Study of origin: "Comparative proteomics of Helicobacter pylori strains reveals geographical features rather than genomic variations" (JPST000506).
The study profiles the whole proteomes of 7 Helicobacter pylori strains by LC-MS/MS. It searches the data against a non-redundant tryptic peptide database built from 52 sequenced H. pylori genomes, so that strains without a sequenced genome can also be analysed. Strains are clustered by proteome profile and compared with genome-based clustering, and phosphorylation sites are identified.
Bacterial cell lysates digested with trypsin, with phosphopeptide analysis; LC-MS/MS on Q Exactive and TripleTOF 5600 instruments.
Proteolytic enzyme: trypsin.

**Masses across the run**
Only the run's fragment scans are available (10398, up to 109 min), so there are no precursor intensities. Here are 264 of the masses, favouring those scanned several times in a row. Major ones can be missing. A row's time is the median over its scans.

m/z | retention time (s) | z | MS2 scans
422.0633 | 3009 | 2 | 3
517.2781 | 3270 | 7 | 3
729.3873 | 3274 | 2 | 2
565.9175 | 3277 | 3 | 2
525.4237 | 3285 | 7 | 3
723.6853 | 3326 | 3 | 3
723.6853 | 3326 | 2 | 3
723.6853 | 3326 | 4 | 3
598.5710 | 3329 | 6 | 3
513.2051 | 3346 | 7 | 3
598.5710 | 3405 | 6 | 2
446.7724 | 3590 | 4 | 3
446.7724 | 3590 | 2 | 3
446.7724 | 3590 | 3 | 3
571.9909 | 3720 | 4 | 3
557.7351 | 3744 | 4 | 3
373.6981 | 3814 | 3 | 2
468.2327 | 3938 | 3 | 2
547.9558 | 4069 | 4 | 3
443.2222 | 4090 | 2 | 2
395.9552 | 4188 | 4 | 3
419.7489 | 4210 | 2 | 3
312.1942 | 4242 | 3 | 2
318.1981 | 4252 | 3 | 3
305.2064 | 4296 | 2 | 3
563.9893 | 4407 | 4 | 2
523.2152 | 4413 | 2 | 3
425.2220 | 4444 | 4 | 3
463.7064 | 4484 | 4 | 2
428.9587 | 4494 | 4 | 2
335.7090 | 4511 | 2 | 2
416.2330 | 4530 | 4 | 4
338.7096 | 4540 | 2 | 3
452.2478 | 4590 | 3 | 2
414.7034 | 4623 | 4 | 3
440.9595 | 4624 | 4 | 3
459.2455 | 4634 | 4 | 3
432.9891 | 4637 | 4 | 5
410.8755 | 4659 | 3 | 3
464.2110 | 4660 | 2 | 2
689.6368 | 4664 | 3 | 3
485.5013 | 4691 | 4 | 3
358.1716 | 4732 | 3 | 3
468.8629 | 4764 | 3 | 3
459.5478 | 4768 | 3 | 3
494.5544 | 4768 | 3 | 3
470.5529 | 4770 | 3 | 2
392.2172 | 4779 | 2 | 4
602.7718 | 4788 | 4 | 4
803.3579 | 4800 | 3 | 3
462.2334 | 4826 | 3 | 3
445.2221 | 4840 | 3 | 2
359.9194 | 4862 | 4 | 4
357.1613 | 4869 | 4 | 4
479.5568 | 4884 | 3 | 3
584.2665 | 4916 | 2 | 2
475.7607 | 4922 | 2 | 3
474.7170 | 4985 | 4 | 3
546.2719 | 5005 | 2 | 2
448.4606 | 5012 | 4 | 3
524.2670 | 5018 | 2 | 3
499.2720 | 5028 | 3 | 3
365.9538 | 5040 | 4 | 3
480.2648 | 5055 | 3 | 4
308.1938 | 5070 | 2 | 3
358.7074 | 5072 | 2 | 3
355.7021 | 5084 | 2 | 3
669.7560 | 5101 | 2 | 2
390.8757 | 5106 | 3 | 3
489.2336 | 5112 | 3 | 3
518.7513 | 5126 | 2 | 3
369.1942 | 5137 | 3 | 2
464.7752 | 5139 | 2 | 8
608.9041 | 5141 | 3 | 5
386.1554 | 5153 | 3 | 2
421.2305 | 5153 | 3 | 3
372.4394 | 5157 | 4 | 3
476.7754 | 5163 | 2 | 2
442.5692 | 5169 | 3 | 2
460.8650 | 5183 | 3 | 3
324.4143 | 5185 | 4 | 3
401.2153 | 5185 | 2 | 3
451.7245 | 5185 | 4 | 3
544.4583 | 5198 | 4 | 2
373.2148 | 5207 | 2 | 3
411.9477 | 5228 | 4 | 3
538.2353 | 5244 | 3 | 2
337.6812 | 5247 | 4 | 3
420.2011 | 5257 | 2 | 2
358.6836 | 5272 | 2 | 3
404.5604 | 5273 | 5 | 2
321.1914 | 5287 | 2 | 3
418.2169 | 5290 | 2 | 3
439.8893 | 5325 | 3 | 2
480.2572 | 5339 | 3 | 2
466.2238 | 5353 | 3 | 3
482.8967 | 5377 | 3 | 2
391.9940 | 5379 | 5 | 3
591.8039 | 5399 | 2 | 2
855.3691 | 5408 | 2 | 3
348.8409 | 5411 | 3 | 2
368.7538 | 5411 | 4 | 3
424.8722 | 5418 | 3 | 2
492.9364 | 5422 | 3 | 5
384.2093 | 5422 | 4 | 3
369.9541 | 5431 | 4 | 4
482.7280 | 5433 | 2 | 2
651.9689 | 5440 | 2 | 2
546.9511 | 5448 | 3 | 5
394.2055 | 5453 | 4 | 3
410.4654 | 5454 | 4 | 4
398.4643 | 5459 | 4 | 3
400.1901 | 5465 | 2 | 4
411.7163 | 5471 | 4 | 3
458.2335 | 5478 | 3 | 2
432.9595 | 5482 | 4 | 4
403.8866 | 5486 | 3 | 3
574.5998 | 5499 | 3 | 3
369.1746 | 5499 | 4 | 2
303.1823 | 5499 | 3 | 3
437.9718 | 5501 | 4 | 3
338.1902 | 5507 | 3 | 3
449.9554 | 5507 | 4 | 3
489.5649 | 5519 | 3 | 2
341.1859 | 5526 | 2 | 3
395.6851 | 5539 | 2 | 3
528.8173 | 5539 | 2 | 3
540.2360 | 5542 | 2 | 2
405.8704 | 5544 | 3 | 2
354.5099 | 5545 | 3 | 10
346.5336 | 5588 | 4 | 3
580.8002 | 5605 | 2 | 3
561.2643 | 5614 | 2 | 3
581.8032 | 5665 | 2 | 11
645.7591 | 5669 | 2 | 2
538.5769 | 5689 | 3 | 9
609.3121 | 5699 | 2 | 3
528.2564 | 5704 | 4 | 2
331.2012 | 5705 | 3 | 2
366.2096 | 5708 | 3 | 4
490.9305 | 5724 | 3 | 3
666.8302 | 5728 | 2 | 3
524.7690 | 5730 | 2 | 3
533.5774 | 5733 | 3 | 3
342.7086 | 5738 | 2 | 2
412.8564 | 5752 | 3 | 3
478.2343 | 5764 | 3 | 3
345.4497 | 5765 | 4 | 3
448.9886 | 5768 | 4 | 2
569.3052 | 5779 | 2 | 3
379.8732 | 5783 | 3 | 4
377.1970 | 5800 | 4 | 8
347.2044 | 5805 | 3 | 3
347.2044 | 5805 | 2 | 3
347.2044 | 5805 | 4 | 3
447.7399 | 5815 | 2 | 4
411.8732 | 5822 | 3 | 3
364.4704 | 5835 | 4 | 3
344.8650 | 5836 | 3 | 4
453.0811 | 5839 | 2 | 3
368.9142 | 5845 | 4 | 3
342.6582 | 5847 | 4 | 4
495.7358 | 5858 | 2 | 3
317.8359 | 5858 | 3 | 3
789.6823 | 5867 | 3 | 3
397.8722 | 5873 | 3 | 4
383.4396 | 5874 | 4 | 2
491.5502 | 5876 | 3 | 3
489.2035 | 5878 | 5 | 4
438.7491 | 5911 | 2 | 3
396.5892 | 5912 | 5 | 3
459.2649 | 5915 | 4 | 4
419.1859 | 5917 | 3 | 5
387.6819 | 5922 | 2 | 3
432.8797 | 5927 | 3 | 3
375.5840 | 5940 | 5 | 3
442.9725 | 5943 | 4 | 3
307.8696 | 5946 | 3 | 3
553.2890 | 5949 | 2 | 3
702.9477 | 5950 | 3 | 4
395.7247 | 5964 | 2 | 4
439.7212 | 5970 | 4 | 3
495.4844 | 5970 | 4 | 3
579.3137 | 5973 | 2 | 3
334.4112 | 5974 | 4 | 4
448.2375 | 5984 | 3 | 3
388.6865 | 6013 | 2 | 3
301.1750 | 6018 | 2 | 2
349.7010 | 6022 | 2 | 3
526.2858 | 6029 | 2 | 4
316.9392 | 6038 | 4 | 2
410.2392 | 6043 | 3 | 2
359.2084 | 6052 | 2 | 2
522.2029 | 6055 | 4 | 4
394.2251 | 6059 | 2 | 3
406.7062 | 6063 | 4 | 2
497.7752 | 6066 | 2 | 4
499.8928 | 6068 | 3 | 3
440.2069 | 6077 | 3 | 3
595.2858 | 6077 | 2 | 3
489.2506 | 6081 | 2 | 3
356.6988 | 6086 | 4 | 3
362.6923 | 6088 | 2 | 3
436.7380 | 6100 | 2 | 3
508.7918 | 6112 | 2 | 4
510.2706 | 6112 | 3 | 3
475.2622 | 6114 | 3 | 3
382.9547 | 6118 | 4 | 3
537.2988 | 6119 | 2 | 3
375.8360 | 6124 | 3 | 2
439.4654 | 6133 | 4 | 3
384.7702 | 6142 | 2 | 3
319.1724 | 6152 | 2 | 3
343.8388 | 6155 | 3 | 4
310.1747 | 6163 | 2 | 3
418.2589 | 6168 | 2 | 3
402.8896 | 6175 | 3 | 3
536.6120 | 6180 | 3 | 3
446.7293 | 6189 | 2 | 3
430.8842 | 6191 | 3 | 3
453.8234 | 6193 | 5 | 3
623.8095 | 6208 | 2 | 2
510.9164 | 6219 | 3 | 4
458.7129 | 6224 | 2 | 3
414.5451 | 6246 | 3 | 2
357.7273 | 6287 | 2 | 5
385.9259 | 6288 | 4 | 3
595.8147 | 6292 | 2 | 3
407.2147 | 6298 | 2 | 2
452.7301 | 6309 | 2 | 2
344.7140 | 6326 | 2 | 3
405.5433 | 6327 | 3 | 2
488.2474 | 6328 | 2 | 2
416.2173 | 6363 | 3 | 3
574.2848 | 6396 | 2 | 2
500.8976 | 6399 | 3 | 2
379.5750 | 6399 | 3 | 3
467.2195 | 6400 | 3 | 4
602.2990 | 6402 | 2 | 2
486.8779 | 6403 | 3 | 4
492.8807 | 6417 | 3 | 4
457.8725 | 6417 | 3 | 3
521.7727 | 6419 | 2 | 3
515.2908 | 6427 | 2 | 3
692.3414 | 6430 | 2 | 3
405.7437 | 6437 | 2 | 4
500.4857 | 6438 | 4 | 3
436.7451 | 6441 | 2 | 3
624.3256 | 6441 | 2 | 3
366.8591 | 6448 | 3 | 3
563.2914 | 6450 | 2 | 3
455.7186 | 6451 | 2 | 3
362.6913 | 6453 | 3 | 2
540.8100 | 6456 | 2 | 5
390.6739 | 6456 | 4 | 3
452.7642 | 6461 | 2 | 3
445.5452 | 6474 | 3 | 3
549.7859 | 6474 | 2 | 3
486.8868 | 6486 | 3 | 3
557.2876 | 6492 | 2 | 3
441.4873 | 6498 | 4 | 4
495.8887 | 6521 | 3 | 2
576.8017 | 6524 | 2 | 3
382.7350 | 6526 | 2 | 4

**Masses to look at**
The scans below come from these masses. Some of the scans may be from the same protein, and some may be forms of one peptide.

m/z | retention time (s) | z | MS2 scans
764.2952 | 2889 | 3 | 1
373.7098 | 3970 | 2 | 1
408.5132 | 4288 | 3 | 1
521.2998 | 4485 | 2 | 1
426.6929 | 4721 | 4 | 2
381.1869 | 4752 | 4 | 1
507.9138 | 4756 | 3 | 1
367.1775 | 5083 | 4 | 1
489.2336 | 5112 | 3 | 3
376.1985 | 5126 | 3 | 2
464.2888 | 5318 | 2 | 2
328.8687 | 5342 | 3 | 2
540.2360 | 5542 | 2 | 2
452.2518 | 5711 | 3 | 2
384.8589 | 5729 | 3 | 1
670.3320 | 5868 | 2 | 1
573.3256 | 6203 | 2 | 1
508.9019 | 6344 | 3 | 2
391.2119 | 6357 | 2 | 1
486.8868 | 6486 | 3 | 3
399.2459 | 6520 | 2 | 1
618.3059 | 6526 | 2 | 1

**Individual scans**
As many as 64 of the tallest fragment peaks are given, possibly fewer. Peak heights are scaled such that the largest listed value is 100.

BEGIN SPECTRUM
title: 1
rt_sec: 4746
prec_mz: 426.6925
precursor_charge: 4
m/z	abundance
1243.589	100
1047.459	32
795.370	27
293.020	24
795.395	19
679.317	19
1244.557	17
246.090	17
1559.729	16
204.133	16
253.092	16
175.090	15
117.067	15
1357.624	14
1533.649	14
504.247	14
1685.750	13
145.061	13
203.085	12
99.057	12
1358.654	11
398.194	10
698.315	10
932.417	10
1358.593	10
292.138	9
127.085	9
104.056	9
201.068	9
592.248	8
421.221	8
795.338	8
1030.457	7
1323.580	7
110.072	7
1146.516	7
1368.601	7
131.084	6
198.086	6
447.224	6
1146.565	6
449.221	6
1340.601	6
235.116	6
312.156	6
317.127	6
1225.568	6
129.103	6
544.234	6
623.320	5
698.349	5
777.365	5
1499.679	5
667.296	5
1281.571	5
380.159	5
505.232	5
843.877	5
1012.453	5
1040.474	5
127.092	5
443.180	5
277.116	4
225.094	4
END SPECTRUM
Ion assignments: immonium H (110.072), a2 (117.067), y1-H2O (129.103), b2 (145.061), int(AM-CO) (175.090), b3-H2O (198.086), int(AM) (203.085), y2 (204.133), int(MN) (246.090), int(DH) (253.092), int(PH[Carbamidomethyl]) (292.138), int(PVD) (312.156), int(AMN) (317.127), y8++ (398.194), y5 (447.224), y6 (504.247), b11-NH3++ (592.248), y13++ (679.317), y7 (698.315), y8-H2O (777.365), y8 (795.370), y9 (932.417), y10 (1047.459), y11 (1146.516), y12-H2O (1225.568), y12 (1243.589), y13-NH3 (1340.601), y13 (1357.624), y15 (1559.729)
Likeliest peptide: GSAMNPVDHPH[Carbamidomethyl]GGGEGK
Certainty: moderate
Source protein: Large ribosomal subunit protein uL2 (rplB, P56030), if the peptide is right

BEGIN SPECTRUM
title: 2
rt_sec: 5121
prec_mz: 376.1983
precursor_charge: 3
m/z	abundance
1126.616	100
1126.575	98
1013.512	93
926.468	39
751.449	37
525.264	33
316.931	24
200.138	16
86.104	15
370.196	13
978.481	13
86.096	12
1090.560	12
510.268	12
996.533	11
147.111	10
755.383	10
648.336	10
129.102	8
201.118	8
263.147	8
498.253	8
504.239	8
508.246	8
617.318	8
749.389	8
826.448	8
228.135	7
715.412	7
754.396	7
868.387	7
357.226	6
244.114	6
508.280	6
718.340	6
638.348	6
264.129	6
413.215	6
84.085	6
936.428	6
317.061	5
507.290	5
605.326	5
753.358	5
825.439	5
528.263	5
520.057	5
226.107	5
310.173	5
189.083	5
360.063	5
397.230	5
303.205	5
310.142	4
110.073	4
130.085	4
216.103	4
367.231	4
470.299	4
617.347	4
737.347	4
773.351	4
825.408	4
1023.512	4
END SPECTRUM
Ion assignments: immonium L/I (86.096), immonium H (110.073), y1-H2O (129.102), y1-NH3 (130.085), y1 (147.111), y4-NH3++ (244.114), precursor-H2O+++ (370.196), y7++ (413.215), y9-H2O++ (498.253), y4 (504.239), b5 (510.268), y5 (617.318), y6-NH3 (737.347), y6 (754.396), y7 (825.408), y8 (926.468), y9 (1013.512)
Likeliest peptide: LSTAHLENNK
Certainty: very high
Source protein: a variant or close relative of Valine--tRNA ligase (valS, P56000)

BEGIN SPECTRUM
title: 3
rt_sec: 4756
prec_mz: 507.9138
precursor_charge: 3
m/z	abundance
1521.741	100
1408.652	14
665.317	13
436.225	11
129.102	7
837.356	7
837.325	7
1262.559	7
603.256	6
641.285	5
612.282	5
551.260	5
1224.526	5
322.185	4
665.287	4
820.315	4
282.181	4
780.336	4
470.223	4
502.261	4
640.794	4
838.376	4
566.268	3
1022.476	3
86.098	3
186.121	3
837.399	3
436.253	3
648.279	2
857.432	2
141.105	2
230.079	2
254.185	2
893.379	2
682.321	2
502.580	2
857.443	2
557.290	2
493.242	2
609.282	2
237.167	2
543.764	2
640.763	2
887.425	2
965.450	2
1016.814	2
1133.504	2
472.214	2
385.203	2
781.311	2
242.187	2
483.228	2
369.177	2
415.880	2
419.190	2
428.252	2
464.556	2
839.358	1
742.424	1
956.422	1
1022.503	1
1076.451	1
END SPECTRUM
Ion assignments: immonium L/I (86.098), b2-H2O++ (141.105), b2-NH3 (282.181), y2 (322.185), b3 (428.252), y3 (436.225), y8++ (483.228), b9++ (543.764), y4 (551.260), b4 (557.290), y10-H2O++ (603.256), y10++ (612.282), y5-NH3 (648.279), b11-H2O++ (665.317), b6 (742.424), y6 (780.336), y7-NH3 (820.315), y7 (837.356), b7 (857.432), y8 (965.450), precursor (1521.741)
Likeliest peptide: [Carbamidomethyl]-LKEEKGDNDNFR
Certainty: low
Also possible: LKE[Carbamidomethyl]EKGDNDNFR - very low; LK[Carbamidomethyl]EEKGDNDNFR - very low
Source protein: Urease subunit beta (ureB, P69996), if the peptide is right

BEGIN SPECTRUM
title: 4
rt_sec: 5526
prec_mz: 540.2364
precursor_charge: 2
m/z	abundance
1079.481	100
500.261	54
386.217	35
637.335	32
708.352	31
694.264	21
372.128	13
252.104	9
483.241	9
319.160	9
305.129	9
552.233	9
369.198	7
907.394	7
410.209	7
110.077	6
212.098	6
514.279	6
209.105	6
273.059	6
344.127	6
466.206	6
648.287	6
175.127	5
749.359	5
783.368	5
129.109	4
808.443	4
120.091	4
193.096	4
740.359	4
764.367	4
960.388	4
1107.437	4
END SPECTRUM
Ion assignments: b2 (273.059), y5++ (319.160), a3 (344.127), b3 (372.128), y3 (386.217), y4-NH3 (483.241), y4 (500.261), b6 (694.264), y6 (708.352), precursor (1079.481)
Likeliest peptide: C[Pyro-carbamidomethyl]EVAHNPNR
Certainty: moderate
Source protein: a variant or close relative of Peptidyl-prolyl cis-trans isomerase (ppiA, O25982), if the peptide is right

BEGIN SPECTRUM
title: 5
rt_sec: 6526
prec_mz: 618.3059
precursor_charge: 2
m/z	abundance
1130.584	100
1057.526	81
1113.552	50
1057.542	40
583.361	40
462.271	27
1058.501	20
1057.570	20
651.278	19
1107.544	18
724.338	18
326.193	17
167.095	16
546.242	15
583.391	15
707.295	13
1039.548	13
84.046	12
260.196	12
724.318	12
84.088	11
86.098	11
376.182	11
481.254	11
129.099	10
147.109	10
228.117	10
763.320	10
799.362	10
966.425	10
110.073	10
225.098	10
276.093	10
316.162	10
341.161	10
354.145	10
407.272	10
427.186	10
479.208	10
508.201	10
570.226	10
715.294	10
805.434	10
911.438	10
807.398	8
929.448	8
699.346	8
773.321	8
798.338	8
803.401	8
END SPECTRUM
Ion assignments: none
Likeliest peptide: no peptide assigned

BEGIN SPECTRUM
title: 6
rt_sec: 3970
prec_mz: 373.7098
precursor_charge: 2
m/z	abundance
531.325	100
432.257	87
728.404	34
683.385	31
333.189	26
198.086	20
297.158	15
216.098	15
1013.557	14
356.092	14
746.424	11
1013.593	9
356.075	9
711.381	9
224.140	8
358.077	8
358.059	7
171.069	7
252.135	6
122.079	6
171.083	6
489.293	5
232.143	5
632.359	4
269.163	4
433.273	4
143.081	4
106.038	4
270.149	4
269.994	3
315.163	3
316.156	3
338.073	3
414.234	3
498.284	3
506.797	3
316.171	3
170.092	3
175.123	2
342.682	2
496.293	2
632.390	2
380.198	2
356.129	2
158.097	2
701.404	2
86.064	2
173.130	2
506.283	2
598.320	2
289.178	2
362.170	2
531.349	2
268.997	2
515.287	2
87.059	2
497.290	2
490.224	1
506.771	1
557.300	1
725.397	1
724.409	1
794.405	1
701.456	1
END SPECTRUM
Ion assignments: b2-H2O (198.086), b2 (216.098), y2 (232.143), b3-H2O (297.158), b3 (315.163), y3-NH3 (316.156), y3 (333.189), b4 (414.234), y4 (432.257), b5 (515.287), y5 (531.325)
Likeliest peptide: [Carbamidomethyl]-GTVVTGR
Certainty: low
Source protein: Elongation factor Tu (tuf, P56003), if the peptide is right

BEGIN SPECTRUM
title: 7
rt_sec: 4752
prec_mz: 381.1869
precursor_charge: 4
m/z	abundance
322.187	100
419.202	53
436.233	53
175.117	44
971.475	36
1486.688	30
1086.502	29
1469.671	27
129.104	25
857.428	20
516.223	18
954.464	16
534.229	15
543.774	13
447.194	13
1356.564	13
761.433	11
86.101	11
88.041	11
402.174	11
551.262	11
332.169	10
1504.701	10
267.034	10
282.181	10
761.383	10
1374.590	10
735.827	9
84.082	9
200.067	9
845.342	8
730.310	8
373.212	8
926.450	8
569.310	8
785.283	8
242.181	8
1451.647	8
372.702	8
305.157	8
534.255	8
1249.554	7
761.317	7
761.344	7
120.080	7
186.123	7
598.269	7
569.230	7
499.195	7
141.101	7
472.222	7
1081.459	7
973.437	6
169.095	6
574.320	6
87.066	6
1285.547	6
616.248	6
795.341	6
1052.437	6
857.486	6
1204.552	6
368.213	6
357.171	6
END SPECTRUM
Ion assignments: immonium F (120.080), b2-H2O++ (141.101), y1 (175.117), int(KG) (186.123), b2-NH3 (282.181), y2-NH3 (305.157), y2 (322.187), y3-NH3 (419.202), y3 (436.233), y4-NH3 (534.229), y4 (551.262), b7 (857.428), b8-NH3 (954.464), b8 (971.475), b9 (1086.502)
Likeliest peptide: [Carbamidomethyl]-LKEEKGDNDNFR
Certainty: very low
Source protein: Urease subunit beta (ureB, P69996), if the peptide is right

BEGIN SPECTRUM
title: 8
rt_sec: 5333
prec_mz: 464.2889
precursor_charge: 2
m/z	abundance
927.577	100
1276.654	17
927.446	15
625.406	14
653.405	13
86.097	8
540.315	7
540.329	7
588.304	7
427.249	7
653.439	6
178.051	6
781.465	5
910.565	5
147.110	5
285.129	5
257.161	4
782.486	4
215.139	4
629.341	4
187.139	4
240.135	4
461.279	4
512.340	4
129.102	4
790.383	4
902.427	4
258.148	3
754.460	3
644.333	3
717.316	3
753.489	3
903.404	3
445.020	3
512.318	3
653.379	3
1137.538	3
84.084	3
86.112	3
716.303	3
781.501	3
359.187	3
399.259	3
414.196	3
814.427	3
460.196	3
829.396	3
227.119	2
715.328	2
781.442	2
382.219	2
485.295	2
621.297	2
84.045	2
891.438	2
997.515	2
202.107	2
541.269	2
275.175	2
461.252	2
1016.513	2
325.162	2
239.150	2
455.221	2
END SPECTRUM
Ion assignments: immonium Q-NH3 (84.045), immonium L/I (86.097), y1-H2O (129.102), y1 (147.110), y2-H2O (257.161), y2-NH3 (258.148), y2 (275.175), b4 (427.249), b5 (540.329), b6 (653.405), b7 (781.465), precursor (927.577)
Likeliest peptide: GRNVLIQK
Certainty: high
Source protein: Chaperonin GroEL (groEL, P42383)

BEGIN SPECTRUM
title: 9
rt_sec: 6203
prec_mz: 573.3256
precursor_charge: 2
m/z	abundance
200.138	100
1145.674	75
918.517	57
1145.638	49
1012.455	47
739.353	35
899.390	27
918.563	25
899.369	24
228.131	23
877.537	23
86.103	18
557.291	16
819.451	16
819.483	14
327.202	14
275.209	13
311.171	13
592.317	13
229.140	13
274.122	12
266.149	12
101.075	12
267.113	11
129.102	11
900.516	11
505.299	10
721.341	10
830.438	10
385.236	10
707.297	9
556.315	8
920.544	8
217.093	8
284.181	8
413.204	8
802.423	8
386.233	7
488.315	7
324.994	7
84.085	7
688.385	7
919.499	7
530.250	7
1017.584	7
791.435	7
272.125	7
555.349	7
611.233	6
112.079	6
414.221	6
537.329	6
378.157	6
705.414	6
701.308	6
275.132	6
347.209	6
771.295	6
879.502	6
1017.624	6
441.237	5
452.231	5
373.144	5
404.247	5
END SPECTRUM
Ion assignments: y1-H2O (129.102), a2 (200.138), b2 (228.131), y2 (275.209), b3 (327.202), y3-H2O (386.233), y3 (404.247), b4 (441.237), y4 (505.299), y5 (592.317), y6-NH3 (688.385), y6 (705.414), y7-NH3 (802.423), y7 (819.451), y8-H2O (900.516), y8 (918.517), y9 (1017.584), precursor (1145.638)
Likeliest peptide: [Carbamidomethyl]-AVVNISTEKK
Certainty: high
Source protein: Do family serine endopeptidase (F7218_01640, A0A7K1NYY1)

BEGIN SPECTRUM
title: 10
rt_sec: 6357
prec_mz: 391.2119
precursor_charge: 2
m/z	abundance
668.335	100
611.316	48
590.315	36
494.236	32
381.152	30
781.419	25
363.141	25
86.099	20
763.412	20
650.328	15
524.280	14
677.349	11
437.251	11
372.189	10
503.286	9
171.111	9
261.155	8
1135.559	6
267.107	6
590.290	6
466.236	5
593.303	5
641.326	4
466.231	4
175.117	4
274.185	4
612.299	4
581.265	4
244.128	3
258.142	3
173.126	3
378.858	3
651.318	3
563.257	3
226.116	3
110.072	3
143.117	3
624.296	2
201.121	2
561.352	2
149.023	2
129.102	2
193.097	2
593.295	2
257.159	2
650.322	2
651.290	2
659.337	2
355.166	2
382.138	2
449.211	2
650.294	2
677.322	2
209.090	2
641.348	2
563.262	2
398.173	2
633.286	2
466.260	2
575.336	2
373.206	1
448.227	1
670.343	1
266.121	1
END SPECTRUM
Ion assignments: immonium L/I (86.099), a2 (143.117), b2 (171.111), y1 (175.117), y2-NH3 (257.159), b3 (258.142), y2 (274.185), y3 (437.251), y4 (524.280), y5-H2O (593.303), y5 (611.316), y6-H2O (650.328), y6-NH3 (651.318), y6 (668.335), precursor (781.419)
Likeliest peptide: LGSSYVR
Certainty: very high
Source protein: a variant or close relative of DNA gyrase subunit B (gyrB, P55992)

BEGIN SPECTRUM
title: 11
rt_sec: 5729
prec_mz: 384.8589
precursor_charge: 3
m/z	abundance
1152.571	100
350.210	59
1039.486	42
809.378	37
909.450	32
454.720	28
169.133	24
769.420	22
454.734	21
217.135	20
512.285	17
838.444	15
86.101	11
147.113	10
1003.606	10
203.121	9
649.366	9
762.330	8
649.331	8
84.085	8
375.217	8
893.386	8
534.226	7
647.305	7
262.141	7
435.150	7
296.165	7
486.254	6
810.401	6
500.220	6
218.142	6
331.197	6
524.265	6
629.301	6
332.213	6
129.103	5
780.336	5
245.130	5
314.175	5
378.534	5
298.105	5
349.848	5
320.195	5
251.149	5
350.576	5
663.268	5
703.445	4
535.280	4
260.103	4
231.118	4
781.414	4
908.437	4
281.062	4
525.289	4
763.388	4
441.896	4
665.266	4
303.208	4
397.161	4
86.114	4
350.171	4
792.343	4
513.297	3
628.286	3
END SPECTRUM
Ion assignments: y1-H2O (129.103), y1 (147.113), a2 (217.135), b2 (245.130), y2 (262.141), y3 (375.217), y7++ (454.720), y4 (512.285), int(VC[Carbamidomethyl]HH) (534.226), y5 (649.331), y6-NH3 (792.343), y6 (809.378), y7 (908.437), y8 (1039.486), precursor (1152.571)
Likeliest peptide: LMVC[Carbamidomethyl]HHLDK
Certainty: very high
Source protein: Urease subunit beta (ureB, P69996)

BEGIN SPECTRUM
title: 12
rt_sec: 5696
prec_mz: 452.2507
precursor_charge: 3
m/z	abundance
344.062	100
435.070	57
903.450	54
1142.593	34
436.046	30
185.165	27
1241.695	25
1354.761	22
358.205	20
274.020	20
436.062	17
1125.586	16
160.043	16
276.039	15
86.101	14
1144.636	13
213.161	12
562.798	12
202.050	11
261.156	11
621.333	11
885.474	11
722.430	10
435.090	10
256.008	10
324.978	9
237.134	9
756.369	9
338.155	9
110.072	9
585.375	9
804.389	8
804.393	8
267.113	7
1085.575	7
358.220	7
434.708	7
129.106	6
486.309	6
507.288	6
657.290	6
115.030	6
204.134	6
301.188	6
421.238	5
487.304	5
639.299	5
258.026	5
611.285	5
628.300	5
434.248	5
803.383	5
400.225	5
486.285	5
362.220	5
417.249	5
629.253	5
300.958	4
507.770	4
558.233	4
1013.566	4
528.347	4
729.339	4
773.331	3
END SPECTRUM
Ion assignments: immonium H (110.072), a2 (185.165), y1 (204.134), b2 (213.161), y2 (261.156), y3 (358.205), y4 (486.309), y8++ (507.288), int(EYQH) (558.233), y9-H2O++ (562.798), y5 (585.375), y10++ (621.333), y6 (722.430), y8 (1013.566), y9-NH3 (1125.586), y9 (1142.593)
Likeliest peptide: IVEYQHVKPGK[Carbamidomethyl]
Certainty: moderate
Source protein: Elongation factor P (efp, P56004), if the peptide is right

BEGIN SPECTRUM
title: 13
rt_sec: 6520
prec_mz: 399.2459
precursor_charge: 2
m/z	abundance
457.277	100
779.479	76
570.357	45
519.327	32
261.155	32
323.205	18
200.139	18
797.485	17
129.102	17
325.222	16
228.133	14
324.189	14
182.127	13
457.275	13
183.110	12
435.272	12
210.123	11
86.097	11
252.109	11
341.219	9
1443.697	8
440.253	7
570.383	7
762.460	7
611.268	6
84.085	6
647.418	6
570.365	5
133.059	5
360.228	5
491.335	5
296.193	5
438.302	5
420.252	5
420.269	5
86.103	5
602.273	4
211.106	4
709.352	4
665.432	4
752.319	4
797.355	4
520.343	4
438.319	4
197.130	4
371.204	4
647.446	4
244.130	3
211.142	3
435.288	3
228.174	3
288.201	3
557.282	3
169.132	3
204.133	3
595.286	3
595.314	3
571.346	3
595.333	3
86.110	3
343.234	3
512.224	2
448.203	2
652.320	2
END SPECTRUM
Ion assignments: immonium L/I (86.097), y1 (133.059), int(PV-CO) (169.132), int(PV) (197.130), a2 (200.139), b2-H2O (210.123), b2-NH3 (211.106), int(LP) (211.142), b2 (228.133), y2-NH3 (244.130), y2 (261.155), b3-H2O (323.205), b3-NH3 (324.189), int(PVK) (325.222), b3 (341.219), y3 (360.228), b4-H2O (420.269), y4-NH3 (440.253), y4 (457.277), b5-H2O (519.327), y5 (570.365), b6-H2O (647.418), b6 (665.432), precursor (797.485)
Likeliest peptide: QVLPVKN
Certainty: very high
Source protein: Urease subunit beta (ureB, P69996)

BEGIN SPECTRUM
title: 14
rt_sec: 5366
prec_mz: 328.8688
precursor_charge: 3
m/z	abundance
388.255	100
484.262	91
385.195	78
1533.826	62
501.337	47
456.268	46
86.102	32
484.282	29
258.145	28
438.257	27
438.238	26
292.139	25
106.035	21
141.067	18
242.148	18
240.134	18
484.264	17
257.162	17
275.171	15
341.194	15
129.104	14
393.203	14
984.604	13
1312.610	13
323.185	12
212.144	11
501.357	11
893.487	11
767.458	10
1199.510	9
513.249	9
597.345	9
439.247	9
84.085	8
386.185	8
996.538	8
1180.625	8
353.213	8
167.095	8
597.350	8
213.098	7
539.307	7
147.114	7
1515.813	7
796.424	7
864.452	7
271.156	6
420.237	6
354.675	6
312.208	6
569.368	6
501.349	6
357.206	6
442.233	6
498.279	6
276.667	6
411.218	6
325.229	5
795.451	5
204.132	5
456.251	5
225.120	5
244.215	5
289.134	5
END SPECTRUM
Relative to scan 8, the neutral mass is about 57.02 Da heavier. The peaks in common include that scan's y1 and y2. Moved by the same mass: that scan's b4 to 484.262, b5 to 597.345.
Ion assignments: y1-H2O (129.104), y1 (147.114), y2-H2O (257.162), y2-NH3 (258.145), b2 (271.156), y2 (275.171), a3 (357.206), b3 (385.195), y3 (388.255), a4 (456.268), b4 (484.262), y4 (501.337), b5 (597.345)
Likeliest peptide: [Carbamidomethyl]-GRNVLIQK
Certainty: moderate
Source protein: Chaperonin GroEL (groEL, P42383), if the peptide is right

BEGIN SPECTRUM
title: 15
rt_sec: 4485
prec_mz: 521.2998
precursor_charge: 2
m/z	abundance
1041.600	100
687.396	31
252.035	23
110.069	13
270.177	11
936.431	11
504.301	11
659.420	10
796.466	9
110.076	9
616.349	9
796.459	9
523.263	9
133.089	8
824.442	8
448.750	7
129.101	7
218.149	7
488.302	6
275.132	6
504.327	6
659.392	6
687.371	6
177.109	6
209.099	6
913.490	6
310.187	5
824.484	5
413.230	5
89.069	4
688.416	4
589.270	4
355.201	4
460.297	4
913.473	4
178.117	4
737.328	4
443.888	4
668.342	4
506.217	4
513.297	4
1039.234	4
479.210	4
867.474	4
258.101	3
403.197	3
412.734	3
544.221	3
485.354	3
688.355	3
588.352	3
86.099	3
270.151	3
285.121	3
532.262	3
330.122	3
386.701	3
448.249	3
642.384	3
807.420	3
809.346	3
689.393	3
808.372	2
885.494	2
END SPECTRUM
Ion assignments: immonium L/I (86.099), immonium H (110.069), y1-H2O (129.101), y2 (218.149), b7++ (412.734), b8++ (448.249), b4 (488.302), b5 (616.349), b6 (687.396), a7 (796.459), b7-NH3 (807.420), b7 (824.442), y8 (885.494), precursor (1041.600)
Likeliest peptide: RAFIQAHAK
Certainty: high
Source protein: DNA gyrase subunit B (gyrB, P55992)

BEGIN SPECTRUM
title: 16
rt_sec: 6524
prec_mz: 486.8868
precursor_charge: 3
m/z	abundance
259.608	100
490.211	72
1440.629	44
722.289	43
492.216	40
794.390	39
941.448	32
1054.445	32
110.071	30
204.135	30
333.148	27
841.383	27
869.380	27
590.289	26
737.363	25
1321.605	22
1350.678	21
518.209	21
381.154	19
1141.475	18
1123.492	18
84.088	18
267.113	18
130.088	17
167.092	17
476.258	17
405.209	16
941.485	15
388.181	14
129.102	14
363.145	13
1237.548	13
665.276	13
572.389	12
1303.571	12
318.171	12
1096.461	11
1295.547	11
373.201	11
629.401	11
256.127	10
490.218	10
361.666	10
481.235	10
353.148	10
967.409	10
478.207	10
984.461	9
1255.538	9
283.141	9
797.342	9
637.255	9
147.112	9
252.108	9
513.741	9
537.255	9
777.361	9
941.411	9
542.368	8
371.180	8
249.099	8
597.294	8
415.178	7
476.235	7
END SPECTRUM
Ion assignments: immonium H (110.071), y1-H2O (129.102), y1-NH3 (130.088), y1 (147.112), a1 (167.092), y2 (204.135), b4++ (259.608), y3 (318.171), b5++ (333.148), b3-H2O (363.145), b3 (381.154), y4-NH3 (388.181), y4 (405.209), a4 (490.218), b8++ (492.216), b4 (518.209), y6 (590.289), b5 (665.276), b6 (722.289), y7 (737.363), y8-NH3 (777.361), y8 (794.390), b7 (869.380), y9 (941.448), b9 (1054.445), b10-H2O (1123.492), b10 (1141.475), b11 (1255.538)
Likeliest peptide: [Carbamidomethyl]-HEGHFGFNASNGK
Certainty: low
Also possible: HEGH[Carbamidomethyl]FGFNASNGK - very low; H[Carbamidomethyl]EGHFGFNASNGK - very low
Source protein: Chaperonin GroEL (groEL, P42383), if the peptide is right

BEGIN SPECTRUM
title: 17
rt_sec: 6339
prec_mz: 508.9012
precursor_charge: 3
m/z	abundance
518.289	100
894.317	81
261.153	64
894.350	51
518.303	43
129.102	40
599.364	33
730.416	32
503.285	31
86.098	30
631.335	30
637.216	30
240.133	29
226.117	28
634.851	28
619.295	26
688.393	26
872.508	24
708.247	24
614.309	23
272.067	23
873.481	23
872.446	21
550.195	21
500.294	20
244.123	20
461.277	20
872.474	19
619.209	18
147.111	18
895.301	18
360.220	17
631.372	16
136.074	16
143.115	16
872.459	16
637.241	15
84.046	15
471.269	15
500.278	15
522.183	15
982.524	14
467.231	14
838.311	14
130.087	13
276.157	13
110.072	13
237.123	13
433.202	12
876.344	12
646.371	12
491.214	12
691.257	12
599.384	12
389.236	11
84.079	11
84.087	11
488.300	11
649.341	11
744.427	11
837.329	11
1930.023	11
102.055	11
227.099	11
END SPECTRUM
Ion assignments: immonium K-NH3 (84.079), immonium L/I (86.098), immonium E (102.055), immonium H (110.072), y1-H2O (129.102), y1-NH3 (130.087), y1 (147.111), y2-NH3 (244.123), y2 (261.153), y3 (360.220), y5-H2O (500.278), y5 (518.289), b6-H2O (619.209), y6 (631.372), b6 (637.216), y7 (688.393), b7 (708.247), b9 (894.317)
Likeliest peptide: N[Ammonia-loss]GEEHSAEGLGTVNK
Certainty: moderate
Source protein: a variant or close relative of Hemolysin (F7218_05725, A0A1Q2RUL0), if the peptide is right

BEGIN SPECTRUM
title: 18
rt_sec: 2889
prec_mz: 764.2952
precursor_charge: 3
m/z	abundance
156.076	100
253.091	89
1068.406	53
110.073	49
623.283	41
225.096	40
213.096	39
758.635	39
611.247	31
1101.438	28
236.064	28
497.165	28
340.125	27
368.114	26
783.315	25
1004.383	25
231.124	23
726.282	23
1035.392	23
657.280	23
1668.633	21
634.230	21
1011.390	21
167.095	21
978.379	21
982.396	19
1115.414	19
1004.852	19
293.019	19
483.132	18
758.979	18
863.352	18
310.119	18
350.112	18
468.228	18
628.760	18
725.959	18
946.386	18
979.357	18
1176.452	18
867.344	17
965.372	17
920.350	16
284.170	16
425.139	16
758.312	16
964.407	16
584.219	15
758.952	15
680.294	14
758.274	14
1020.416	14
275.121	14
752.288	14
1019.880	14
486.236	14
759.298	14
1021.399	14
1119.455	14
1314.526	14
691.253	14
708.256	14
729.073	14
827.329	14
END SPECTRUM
Ion assignments: immonium H (110.073), y1 (156.076), a2 (225.096), b2 (253.091), y2 (284.170), a3 (340.125), b3-H2O (350.112), b3 (368.114), int(DH[Carbamidomethyl]D) (425.139), y4-H2O (468.228), y4 (486.236), int(HDED) (497.165), b5 (611.247), y5 (623.283), y10++ (628.760), b6-H2O (708.256), y17+++ (725.959), b6 (726.282), precursor-NH3+++ (758.635), y12++ (783.315), y7 (867.344), b7 (920.350), y8-NH3 (965.372), y8 (982.396), y16-NH3++ (1011.390), y16++ (1019.880), b8 (1035.392), b17++ (1068.406), y9-H2O (1101.438), y9 (1119.455)
Likeliest peptide: DHDDKDH[Carbamidomethyl]DHHDEDHSDKH
Certainty: low
Also possible: DHDDKDHDHH[Carbamidomethyl]DEDHSDKH - very low
Source protein: DUF1104 domain-containing protein (F7218_05370, A0A7K1P0Q4), if the peptide is right

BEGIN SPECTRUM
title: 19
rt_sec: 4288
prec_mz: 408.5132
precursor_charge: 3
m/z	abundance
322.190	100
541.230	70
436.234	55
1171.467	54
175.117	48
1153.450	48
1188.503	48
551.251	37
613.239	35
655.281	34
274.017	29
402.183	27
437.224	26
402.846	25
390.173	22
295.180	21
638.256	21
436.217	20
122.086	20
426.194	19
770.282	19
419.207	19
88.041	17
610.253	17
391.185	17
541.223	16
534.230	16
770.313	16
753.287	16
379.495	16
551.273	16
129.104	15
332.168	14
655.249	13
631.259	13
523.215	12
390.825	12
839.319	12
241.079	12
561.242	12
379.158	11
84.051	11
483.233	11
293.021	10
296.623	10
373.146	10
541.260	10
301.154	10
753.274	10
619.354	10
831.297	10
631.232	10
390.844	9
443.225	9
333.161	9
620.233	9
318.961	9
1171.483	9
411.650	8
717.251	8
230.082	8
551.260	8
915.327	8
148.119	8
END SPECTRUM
Ion assignments: immonium D (88.041), y1 (175.117), b2-H2O (241.079), int(KGD) (301.154), y2 (322.190), y5++ (333.161), precursor-NH3+++ (402.846), y3-NH3 (419.207), b4-H2O (426.194), y3 (436.234), y8++ (483.233), y4-NH3 (534.230), b5-H2O (541.223), y4 (551.260), b6-H2O (655.281), b7-H2O (770.282)
Likeliest peptide: EEKGDNDNFR
Certainty: very high
Source protein: Urease subunit beta (ureB, P69996)

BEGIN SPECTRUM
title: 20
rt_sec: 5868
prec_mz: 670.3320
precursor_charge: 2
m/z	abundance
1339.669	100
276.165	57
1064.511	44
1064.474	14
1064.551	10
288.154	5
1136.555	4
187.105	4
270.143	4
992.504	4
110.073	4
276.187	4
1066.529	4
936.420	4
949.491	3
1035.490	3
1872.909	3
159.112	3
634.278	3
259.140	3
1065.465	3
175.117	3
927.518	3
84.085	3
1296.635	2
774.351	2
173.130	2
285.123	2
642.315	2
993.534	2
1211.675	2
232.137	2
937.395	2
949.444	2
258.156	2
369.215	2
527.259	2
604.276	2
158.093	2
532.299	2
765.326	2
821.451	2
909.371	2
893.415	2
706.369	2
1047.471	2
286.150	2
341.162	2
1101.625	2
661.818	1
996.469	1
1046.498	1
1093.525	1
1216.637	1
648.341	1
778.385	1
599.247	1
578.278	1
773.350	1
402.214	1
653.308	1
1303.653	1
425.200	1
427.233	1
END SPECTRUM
Ion assignments: y1-NH3 (158.093), a2 (159.112), y1 (175.117), b2 (187.105), y2-H2O (258.156), y2-NH3 (259.140), b3-H2O (270.143), y2 (276.165), b3 (288.154), b4-H2O (369.215), b7-NH3++ (402.214), y5 (634.278), precursor-NH3++ (661.818), y6-NH3 (773.350), y7-NH3 (936.420), b8 (949.491), y8-NH3 (1035.490), b9-H2O (1046.498), b9-NH3 (1047.471), b9 (1064.511), y9-NH3 (1136.555)
Likeliest peptide: SVTVYRNEDTR
Certainty: very high
Source protein: DUF1523 domain-containing protein (C2842_00165, A0AAN1JZJ0)

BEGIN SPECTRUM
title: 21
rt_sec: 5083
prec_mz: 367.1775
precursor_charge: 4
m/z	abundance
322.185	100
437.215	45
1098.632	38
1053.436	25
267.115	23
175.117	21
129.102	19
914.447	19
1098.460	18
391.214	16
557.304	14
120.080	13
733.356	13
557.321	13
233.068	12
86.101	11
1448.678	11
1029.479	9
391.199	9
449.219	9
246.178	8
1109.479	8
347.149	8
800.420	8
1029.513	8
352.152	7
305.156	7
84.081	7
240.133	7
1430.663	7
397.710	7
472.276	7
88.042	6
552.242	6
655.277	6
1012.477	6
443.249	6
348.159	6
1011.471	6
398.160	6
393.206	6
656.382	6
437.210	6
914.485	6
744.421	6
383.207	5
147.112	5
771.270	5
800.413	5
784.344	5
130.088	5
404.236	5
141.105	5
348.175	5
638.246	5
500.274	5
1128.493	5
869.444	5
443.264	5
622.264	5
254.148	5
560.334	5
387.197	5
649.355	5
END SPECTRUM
Ion assignments: immonium K-NH3 (84.081), immonium F (120.080), y1 (175.117), y2-NH3 (305.156), y2 (322.185), y3 (437.215), b8-NH3++ (449.219), a4 (472.276), b4 (500.274), y4 (552.242), b7 (800.413), b8 (914.447), b9-H2O (1011.471), b9-NH3 (1012.477), b9 (1029.479)
Likeliest peptide: LKEEKGDNDN[Deamidated]FR
Certainty: very high
Source protein: Urease subunit beta (ureB, P69996)

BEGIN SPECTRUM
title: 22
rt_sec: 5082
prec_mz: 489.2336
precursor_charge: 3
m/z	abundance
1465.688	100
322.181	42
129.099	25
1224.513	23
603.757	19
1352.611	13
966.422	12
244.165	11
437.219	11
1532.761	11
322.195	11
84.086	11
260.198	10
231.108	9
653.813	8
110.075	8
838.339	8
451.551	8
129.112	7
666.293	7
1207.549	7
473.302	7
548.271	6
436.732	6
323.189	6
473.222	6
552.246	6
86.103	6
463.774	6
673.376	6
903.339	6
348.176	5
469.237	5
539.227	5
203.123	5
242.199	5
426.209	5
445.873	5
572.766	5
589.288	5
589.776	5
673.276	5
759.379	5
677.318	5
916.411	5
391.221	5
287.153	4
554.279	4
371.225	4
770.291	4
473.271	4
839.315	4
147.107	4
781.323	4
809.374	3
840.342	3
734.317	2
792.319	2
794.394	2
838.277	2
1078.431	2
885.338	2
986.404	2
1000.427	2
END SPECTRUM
The same neutral mass as scan 21, in a different charge state and at about the same time. Recurring here: scan 21's y2, y3 and y4.
Ion assignments: y2 (322.181), b3 (371.225), y3 (437.219), y9-H2O++ (539.227), y4 (552.246), b10++ (572.766), y10-H2O++ (603.757), y5 (666.293), y6 (781.323), y7 (838.339), y8 (966.422), y9-NH3 (1078.431), y10 (1224.513), y11 (1352.611)
Likeliest peptide: LKEEKGDNDN[Deamidated]FR
Certainty: very high
Source protein: Urease subunit beta (ureB, P69996)

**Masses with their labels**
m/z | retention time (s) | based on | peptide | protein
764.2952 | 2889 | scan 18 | DHDDKDH[Carbamidomethyl]DHHDEDHSDKH (uncertain) | DUF1104 domain-containing protein (A0A7K1P0Q4), if the peptide is right
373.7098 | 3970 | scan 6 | [Carbamidomethyl]-GTVVTGR (only a guess) | tuf, if the peptide is right
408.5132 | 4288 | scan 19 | EEKGDNDNFR | ureB
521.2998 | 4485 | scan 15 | RAFIQAHAK | gyrB
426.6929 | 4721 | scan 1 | GSAMNPVDHPH[Carbamidomethyl]GGGEGK (uncertain) | rplB, if the peptide is right
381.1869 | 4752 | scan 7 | [Carbamidomethyl]-LKEEKGDNDNFR (only a guess) | ureB, if the peptide is right
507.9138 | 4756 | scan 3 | [Carbamidomethyl]-LKEEKGDNDNFR (uncertain) | ureB, if the peptide is right
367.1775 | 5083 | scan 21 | LKEEKGDNDN[Deamidated]FR | ureB
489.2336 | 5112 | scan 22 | LKEEKGDNDN[Deamidated]FR | ureB
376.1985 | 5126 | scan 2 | LSTAHLENNK | a variant or close relative of valS
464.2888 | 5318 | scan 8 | GRNVLIQK | groEL
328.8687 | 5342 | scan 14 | [Carbamidomethyl]-GRNVLIQK (uncertain) | groEL, if the peptide is right
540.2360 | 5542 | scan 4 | C[Pyro-carbamidomethyl]EVAHNPNR (uncertain) | a variant or close relative of ppiA, if the peptide is right
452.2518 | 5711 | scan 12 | IVEYQHVKPGK[Carbamidomethyl] (uncertain) | efp, if the peptide is right
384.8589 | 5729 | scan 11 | LMVC[Carbamidomethyl]HHLDK | ureB
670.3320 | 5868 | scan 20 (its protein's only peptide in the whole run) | SVTVYRNEDTR | DUF1523 domain-containing protein (A0AAN1JZJ0) (rests on one peptide)
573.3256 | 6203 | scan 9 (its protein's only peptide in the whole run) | [Carbamidomethyl]-AVVNISTEKK | Do family serine endopeptidase (A0A7K1NYY1) (rests on one peptide)
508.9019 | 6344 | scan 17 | N[Ammonia-loss]GEEHSAEGLGTVNK (uncertain) | a variant or close relative of Hemolysin (A0A1Q2RUL0), if the peptide is right
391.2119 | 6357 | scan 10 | LGSSYVR | a variant or close relative of gyrB
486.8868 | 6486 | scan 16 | [Carbamidomethyl]-HEGHFGFNASNGK (uncertain) | groEL, if the peptide is right
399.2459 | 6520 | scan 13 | QVLPVKN | ureB
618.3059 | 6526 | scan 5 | unlabelled | -

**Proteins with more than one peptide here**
- Scans 10 and 15: 2 peptides of DNA gyrase subunit B (gyrB, P55992) or of its close relatives.
- Scans 11, 13, 19, 21 and 22: 4 peptides of Urease subunit beta (ureB, P69996). These scans cover residues 318-326, 390-401 and 512-518 of its 569 residues. Scans 3 and 7 may belong here too.